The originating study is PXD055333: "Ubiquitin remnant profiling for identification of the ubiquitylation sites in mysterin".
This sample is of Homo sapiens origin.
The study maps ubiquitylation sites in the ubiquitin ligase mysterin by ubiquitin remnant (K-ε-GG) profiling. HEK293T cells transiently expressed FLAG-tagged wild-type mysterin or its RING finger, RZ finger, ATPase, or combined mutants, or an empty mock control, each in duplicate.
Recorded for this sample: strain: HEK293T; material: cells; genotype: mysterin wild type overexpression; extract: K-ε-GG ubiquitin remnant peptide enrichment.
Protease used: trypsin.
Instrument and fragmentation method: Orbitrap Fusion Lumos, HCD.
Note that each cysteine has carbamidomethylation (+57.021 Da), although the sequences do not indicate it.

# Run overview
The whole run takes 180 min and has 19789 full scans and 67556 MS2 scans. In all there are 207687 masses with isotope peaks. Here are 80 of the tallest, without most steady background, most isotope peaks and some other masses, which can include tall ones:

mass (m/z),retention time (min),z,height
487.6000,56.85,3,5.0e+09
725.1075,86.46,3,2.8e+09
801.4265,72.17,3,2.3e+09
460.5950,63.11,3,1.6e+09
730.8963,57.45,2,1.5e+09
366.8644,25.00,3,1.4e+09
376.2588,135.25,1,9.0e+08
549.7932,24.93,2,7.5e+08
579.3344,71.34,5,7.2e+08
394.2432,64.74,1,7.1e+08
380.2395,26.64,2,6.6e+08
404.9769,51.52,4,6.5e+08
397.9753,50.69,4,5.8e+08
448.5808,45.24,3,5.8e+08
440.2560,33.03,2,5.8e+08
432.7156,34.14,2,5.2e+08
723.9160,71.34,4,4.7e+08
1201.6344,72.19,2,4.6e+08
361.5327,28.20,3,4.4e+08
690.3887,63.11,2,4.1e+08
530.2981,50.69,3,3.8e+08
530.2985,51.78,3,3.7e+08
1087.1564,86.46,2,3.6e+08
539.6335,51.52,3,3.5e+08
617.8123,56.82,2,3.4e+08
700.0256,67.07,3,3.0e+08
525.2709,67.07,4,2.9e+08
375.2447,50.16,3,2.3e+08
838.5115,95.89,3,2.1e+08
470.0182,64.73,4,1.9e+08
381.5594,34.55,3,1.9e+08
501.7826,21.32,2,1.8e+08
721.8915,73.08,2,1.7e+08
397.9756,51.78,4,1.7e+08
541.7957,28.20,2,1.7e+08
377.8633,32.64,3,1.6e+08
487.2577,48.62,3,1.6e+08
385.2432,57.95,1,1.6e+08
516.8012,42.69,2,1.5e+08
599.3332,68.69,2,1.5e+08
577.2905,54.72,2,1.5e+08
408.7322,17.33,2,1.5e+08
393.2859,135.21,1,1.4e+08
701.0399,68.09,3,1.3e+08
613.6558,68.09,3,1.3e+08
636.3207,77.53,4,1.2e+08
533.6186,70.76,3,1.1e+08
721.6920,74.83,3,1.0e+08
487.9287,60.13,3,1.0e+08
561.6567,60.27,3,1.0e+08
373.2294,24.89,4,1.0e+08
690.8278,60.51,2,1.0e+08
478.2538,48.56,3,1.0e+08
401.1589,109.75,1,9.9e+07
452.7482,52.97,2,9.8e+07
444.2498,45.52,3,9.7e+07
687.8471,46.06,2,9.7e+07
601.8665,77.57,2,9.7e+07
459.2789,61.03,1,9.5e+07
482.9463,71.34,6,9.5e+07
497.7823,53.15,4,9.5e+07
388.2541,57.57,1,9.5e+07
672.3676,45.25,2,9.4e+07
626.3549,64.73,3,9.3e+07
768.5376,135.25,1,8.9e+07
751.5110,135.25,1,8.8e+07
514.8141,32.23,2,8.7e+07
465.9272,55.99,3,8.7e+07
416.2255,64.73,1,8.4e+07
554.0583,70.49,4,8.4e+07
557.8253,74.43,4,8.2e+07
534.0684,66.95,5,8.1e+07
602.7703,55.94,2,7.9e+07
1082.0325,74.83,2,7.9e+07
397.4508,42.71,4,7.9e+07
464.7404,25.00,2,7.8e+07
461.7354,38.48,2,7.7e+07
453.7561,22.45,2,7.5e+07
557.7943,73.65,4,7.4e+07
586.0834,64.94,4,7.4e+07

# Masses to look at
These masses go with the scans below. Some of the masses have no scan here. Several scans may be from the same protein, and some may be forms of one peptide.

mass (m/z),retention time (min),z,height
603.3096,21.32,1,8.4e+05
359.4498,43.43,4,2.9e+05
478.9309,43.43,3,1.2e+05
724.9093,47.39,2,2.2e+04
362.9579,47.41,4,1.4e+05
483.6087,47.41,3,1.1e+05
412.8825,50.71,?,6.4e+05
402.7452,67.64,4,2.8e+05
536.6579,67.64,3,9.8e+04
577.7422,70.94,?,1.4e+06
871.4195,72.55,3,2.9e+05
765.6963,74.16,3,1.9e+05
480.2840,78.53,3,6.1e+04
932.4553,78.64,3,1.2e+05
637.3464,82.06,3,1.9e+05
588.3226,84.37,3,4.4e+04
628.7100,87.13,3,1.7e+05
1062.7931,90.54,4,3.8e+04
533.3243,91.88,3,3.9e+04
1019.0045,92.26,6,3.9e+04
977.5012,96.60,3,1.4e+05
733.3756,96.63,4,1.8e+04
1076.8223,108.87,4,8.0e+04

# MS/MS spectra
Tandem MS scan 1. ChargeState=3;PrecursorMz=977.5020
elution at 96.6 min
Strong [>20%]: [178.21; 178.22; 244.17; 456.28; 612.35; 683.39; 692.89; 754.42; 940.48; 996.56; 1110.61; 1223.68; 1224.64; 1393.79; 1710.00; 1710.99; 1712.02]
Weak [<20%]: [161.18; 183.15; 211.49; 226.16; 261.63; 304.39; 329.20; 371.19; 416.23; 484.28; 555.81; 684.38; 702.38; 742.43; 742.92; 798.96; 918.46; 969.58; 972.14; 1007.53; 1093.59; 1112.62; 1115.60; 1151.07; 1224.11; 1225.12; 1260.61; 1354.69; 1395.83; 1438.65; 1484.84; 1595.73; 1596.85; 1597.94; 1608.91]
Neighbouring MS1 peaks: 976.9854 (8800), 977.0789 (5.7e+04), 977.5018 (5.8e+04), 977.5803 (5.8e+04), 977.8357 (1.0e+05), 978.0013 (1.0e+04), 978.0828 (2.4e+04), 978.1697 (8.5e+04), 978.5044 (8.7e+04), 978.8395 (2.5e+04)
Best match: LPSSVFASEFEEDVGLLNK[GG]AAPVSGPR (99%)
Source protein: Protein LTV1 homolog (LTV1, Q96GA3)
What each peak is: 329.20 is y3; 416.23 is y4; 612.35 is y6; 683.39 is y7; 754.42 is y8; 996.56 is y9; 1110.61 is y10; 555.81 is y10^2; 1223.68 is y11; 1393.79 is y13; 1224.11 is y22^2; 484.28 is b5; 702.38 is b7; 918.46 is b9; 1438.65 is b13; 1093.59 is y10-NH3; 684.38 is b7-H2O; 1151.07 is b21-H2O^2; 183.15 is a2; 456.28 is a5; 371.19 is internal PSSV

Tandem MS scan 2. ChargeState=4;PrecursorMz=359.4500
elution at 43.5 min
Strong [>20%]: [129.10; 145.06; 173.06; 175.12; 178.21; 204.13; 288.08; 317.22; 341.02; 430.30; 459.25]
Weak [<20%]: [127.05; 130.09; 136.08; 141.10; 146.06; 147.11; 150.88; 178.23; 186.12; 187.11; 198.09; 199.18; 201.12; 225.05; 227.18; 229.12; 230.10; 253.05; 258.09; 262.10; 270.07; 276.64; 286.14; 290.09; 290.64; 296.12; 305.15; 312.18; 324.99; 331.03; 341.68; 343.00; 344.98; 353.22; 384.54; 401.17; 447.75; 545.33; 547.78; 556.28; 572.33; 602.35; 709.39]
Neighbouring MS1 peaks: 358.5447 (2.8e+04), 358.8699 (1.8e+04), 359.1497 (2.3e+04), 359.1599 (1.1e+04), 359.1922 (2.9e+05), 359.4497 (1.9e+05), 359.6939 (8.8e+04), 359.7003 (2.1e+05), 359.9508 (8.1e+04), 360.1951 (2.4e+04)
Best match: ILPCK[GG]HIFHR (90%)
Source protein: E3 ubiquitin-protein ligase RNF149 (RNF149, Q8NC42)
What each peak is: 175.12 is y1; 312.18 is y2; 459.25 is y3; 572.33 is y4; 709.39 is y5; 556.28 is y7^2; 227.18 is b2; 199.18 is a2

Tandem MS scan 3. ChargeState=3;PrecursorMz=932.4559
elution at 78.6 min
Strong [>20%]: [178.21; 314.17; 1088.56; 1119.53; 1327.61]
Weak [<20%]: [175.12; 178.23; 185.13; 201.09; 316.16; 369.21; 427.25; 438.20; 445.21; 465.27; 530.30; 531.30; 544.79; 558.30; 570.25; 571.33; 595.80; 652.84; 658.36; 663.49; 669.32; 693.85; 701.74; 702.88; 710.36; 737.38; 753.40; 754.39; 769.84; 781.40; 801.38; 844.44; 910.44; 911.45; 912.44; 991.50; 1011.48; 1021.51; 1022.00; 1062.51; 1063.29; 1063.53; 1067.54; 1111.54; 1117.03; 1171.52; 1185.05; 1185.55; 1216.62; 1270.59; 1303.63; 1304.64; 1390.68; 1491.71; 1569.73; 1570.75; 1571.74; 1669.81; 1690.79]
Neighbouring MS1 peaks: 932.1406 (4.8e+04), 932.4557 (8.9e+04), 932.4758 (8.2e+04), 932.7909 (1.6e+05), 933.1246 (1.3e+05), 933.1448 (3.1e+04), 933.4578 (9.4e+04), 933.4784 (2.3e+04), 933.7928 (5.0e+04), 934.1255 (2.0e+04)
Best match: IAELMPGASGAEVK[GG]GVCTEAGMYALR (99%)
Source protein: 26S proteasome regulatory subunit 8 (PSMC5, P62195)
What each peak is: 175.12 is y1; 710.36 is y6; 781.40 is y7; 910.44 is y8; 1011.48 is y9; 1171.52 is y10; 1270.59 is y11; 1327.61 is y12; 1569.73 is y13; 1119.53 is y21^2; 1185.05 is y22^2; 185.13 is b2; 314.17 is b3; 427.25 is b4; 558.30 is b5; 754.39 is b15-H2O^2; 530.30 is a5; 201.09 is internal AE; 445.21 is internal AELM; 1185.55 is y22^2 13C

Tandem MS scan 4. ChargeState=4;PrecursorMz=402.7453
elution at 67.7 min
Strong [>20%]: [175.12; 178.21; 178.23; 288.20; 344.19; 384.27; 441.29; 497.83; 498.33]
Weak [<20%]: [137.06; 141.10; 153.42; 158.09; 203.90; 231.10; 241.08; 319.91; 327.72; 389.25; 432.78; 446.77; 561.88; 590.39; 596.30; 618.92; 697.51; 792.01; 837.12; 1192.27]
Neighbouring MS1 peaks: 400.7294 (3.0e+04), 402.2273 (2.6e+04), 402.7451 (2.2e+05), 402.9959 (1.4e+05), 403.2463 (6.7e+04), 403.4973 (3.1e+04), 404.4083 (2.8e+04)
Best match: EELK[GG]LNIRPLLR (99%)
Source protein: 116 kDa U5 small nuclear ribonucleoprotein component (EFTUD2, Q15029)
What each peak is: 175.12 is y1; 288.20 is y2; 498.33 is y4; 327.72 is y5^2; 384.27 is y6^2; 441.29 is y7^2; 497.83 is y8^2; 158.09 is y1-NH3; 432.78 is y7-NH3^2; 241.08 is b2-H2O; 596.30 is b4-H2O; 231.10 is a2

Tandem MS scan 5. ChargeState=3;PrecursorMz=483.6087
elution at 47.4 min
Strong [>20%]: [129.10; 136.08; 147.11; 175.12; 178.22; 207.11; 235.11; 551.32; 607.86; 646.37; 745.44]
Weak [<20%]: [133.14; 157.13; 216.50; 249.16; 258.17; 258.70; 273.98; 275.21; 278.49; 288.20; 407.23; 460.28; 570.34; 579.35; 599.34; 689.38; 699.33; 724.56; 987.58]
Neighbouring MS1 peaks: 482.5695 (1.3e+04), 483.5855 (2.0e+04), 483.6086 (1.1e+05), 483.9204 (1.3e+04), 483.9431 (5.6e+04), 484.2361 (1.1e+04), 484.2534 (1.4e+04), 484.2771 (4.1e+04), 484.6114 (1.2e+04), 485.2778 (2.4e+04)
Best match: AYINK[GG]VEELKK (99%)
Source protein: Acyl-CoA-binding protein (DBI, P07108)
What each peak is: 147.11 is y1; 275.21 is y2; 646.37 is y5; 745.44 is y6; 987.58 is y7; 607.86 is y9^2; 689.38 is y10^2; 235.11 is b2; 129.10 is y1-H2O; 599.34 is y9-NH3^2; 207.11 is a2; 136.08 is imm Y

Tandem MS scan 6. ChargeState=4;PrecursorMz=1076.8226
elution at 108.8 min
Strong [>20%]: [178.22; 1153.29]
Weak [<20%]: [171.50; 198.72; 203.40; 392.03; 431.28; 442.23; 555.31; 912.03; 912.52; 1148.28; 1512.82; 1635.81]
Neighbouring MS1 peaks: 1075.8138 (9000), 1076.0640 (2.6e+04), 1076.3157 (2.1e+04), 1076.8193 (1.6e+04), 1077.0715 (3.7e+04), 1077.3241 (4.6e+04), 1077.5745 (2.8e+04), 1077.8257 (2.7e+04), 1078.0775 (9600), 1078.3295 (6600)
Best match: AEVAAIYEPPQIGTQNSLELLEDPK[GG]AEVVDEIAAKLGLR (45%) / AEVAAIYEPPQIGTQNSLELLEDPKAEVVDEIAAK[GG]LGLR (15%) / none of these (40%)
Too few site-determining ions to place the modification firmly.
Source protein: Nuclear protein localization protein 4 homolog (NPLOC4, Q8TAT6), if the peptide is right
What each peak is under the best match: 912.03 is y16^2; 1153.29 is y31^3; 442.23 is b5; 555.31 is b6

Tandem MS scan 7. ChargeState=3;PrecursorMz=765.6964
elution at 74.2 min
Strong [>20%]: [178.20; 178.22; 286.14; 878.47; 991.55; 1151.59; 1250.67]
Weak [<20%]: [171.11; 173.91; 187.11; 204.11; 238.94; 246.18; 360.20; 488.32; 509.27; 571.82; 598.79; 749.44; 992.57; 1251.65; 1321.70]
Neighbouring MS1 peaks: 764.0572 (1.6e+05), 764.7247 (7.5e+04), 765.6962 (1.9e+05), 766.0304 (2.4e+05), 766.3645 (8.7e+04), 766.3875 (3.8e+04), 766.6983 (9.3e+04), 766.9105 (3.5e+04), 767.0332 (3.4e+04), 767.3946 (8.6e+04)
Best match: GIDVDAENCAVCIENFK[GG]VK (99%)
Source protein: E3 ubiquitin-protein ligase RNF149 (RNF149, Q8NC42)
What each peak is: 246.18 is y2; 488.32 is y3; 749.44 is y5; 878.47 is y6; 991.55 is y7; 1151.59 is y8; 1250.67 is y9; 1321.70 is y10; 171.11 is b2; 286.14 is b3

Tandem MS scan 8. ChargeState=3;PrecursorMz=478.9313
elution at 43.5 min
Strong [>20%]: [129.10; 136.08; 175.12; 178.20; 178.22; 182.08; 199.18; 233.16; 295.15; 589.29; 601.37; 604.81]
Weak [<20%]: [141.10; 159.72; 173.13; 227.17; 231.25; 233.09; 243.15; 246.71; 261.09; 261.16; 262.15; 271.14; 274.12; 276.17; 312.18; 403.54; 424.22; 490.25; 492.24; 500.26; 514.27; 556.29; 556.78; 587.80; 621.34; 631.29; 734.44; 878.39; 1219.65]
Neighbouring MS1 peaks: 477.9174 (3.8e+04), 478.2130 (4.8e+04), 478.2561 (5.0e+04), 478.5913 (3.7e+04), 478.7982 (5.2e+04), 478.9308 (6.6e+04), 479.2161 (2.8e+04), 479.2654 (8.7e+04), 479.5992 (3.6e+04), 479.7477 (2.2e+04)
The same neutral mass as scan 2, at another charge and at about the same time. The peaks in common include that scan's b2, y1, y2 and y7^2.
Best match: ILPCK[GG]HIFHR (90%)
Source protein: E3 ubiquitin-protein ligase RNF149 (RNF149, Q8NC42)
What each peak is: 175.12 is y1; 312.18 is y2; 556.29 is y7^2; 604.81 is y8^2; 403.54 is y8^3; 227.17 is b2; 295.15 is y2-NH3; 199.18 is a2

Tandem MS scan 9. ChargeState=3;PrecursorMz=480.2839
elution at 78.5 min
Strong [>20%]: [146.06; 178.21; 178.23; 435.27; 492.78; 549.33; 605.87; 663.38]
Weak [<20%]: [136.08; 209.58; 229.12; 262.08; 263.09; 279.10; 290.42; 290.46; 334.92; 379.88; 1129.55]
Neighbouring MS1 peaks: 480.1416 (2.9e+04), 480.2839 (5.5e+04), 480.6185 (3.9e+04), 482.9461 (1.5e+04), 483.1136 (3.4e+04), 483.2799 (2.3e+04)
Best match: IDILDSALLRPGR (90%)
Source protein: 26S proteasome regulatory subunit 8 (PSMC5, P62195)
What each peak is: 435.27 is y8^2; 492.78 is y9^2; 549.33 is y10^2; 605.87 is y11^2; 663.38 is y12^2; 229.12 is b2

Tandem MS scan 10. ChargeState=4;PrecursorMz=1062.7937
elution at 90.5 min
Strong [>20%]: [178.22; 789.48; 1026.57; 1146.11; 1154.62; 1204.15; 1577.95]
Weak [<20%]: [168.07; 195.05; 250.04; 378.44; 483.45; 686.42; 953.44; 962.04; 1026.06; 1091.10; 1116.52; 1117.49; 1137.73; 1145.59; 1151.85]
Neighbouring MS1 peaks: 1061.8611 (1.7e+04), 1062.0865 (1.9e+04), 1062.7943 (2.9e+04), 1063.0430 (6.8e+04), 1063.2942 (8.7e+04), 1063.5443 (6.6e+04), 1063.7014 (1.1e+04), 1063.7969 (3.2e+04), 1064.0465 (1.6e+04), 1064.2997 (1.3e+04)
Best match: YYPTAEEVYGPEVETIVQEEDTQPLTEPIIKPVK[GG]TK (50%) / YYPTAEEVYGPEVETIVQEEDTQPLTEPIIKPVKTK[GG] (5%) / none of these (45%)
Too few site-determining ions to place the modification firmly.
Source protein: 116 kDa U5 small nuclear ribonucleoprotein component (EFTUD2, Q15029), if the peptide is right
What each peak is under the best match: 686.42 is y5; 1137.73 is y9; 1577.95 is y13; 789.48 is y13^2; 1026.06 is y17^2; 1154.62 is y19^2; 1204.15 is y20^2; 1146.11 is y19-NH3^2; 1026.57 is y17^2 13C

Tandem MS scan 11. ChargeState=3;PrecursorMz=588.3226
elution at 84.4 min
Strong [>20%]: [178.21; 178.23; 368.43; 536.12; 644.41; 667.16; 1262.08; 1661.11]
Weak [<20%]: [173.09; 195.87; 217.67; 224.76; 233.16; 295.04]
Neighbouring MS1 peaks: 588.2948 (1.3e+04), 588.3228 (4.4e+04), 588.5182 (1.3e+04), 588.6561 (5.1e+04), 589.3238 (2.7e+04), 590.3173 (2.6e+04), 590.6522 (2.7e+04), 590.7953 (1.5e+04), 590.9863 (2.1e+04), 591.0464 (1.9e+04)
Best match: TAMNVNDLFLAIAK[GG]K (50%) / TAMNVNDLFLAIAKK[GG] (5%) / none of these (45%)
Too few site-determining ions to place the modification firmly.
Source protein: Ras-related protein Rab-5B (RAB5B, P61020), if the peptide is right
What each peak is under the best match: 644.41 is y5; 173.09 is b2

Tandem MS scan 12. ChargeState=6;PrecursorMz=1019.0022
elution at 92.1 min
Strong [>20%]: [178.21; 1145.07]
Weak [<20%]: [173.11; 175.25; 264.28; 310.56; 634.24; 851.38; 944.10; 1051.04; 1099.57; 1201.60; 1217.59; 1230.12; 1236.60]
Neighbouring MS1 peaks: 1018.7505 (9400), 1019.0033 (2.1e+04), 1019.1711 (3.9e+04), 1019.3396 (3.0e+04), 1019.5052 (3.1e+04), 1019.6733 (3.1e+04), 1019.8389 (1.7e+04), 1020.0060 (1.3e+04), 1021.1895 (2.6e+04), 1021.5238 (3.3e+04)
Best match: no confident match

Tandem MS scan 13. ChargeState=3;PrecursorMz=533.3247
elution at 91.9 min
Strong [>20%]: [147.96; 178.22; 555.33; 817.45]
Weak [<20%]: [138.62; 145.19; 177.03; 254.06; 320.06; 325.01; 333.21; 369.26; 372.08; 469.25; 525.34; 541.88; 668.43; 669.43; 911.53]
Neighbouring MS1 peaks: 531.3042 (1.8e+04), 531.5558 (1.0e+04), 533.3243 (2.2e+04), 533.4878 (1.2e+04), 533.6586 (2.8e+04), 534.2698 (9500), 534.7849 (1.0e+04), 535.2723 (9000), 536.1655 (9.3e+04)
Best match: RVIWLIGQWISVK (90%)
Source protein: Importin-11 (IPO11, Q9UI26)
What each peak is: 333.21 is y3; 817.45 is y7; 369.26 is b3; 555.33 is b4; 668.43 is b5

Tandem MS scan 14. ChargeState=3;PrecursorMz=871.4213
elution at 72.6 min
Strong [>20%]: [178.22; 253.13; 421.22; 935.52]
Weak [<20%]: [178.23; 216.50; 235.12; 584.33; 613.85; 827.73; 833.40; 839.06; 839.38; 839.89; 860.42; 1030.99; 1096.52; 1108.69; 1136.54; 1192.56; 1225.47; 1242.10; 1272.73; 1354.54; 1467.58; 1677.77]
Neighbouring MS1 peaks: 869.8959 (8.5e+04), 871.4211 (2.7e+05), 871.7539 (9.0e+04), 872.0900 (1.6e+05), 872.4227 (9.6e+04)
Best match: unidentified

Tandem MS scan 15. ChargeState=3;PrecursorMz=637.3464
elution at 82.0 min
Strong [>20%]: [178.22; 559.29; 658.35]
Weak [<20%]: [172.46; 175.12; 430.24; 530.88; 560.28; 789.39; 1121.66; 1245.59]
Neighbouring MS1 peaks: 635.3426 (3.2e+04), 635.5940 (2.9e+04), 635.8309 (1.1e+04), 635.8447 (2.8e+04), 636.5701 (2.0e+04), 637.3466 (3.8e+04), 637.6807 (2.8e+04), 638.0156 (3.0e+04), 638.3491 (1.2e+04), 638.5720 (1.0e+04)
Best match: VPILK[GG]PMDLMVEASPR (90%)
Source protein: Serine/threonine-protein phosphatase 2A 55 kDa regulatory subunit B delta isoform (PPP2R2D, Q66LE6)
What each peak is: 175.12 is y1; 430.24 is y4; 559.29 is y5; 658.35 is y6; 789.39 is y7; 1245.59 is y11; 1121.66 is b9

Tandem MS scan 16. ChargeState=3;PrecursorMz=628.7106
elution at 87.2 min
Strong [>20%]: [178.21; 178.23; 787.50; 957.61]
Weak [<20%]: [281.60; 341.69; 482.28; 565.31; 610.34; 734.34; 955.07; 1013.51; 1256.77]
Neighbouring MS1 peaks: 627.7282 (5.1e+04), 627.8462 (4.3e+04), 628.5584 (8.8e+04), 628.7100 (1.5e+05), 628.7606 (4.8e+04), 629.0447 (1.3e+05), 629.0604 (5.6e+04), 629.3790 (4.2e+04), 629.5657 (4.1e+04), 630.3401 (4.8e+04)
Best match: GAPTTSLISVAVTK[GG]IIAK (55%) / GAPTTSLISVAVTKIIAK[GG] (5%) / none of these (40%)
Too few site-determining ions to place the modification firmly.
Source protein: Alpha-aminoadipic semialdehyde dehydrogenase (ALDH7A1, P49419), if the peptide is right
What each peak is under the best match: 787.50 is y6; 957.61 is y8; 1256.77 is y11

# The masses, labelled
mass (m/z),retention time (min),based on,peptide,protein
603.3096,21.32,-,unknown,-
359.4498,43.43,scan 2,ILPCK[GG]HIFHR,RNF149
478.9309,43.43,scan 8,ILPCK[GG]HIFHR,RNF149
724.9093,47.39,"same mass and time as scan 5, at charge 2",AYINK[GG]VEELKK,DBI
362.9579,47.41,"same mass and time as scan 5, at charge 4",AYINK[GG]VEELKK,DBI
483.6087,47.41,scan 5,AYINK[GG]VEELKK,DBI
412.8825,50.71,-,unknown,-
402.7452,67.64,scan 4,EELK[GG]LNIRPLLR,EFTUD2
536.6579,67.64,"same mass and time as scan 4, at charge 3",EELK[GG]LNIRPLLR,EFTUD2
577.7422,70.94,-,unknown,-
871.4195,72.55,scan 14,unknown,-
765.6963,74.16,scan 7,GIDVDAENCAVCIENFK[GG]VK,RNF149
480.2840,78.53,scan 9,IDILDSALLRPGR,PSMC5
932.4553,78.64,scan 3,IAELMPGASGAEVK[GG]GVCTEAGMYALR,PSMC5
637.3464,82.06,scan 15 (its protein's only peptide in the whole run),VPILK[GG]PMDLMVEASPR,PPP2R2D (rests on one peptide)
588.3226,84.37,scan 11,TAMNVNDLFLAIAK[GG]K (uncertain),"RAB5B, if the peptide is right"
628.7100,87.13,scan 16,GAPTTSLISVAVTK[GG]IIAK (uncertain),"ALDH7A1, if the peptide is right"
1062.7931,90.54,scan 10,YYPTAEEVYGPEVETIVQEEDTQPLTEPIIKPVK[GG]TK (uncertain),"EFTUD2, if the peptide is right"
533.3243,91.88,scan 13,RVIWLIGQWISVK,IPO11
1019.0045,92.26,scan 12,unknown,-
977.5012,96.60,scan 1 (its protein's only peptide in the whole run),LPSSVFASEFEEDVGLLNK[GG]AAPVSGPR,LTV1 (rests on one peptide)
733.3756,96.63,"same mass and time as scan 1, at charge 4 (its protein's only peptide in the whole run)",LPSSVFASEFEEDVGLLNK[GG]AAPVSGPR,LTV1 (rests on one peptide)
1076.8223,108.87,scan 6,AEVAAIYEPPQIGTQNSLELLEDPK[GG]AEVVDEIAAKLGLR (only a guess),"NPLOC4, if the peptide is right"

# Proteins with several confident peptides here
- Scans 2, 7 and 8: 2 peptides of E3 ubiquitin-protein ligase RNF149 (RNF149, Q8NC42). These scans cover residues 261-279 and 284-293 of its 400 residues.
- Scans 3 and 9: 2 peptides of 26S proteasome regulatory subunit 8 (PSMC5, P62195). These scans cover residues 298-310 and 347-372 of its 406 residues.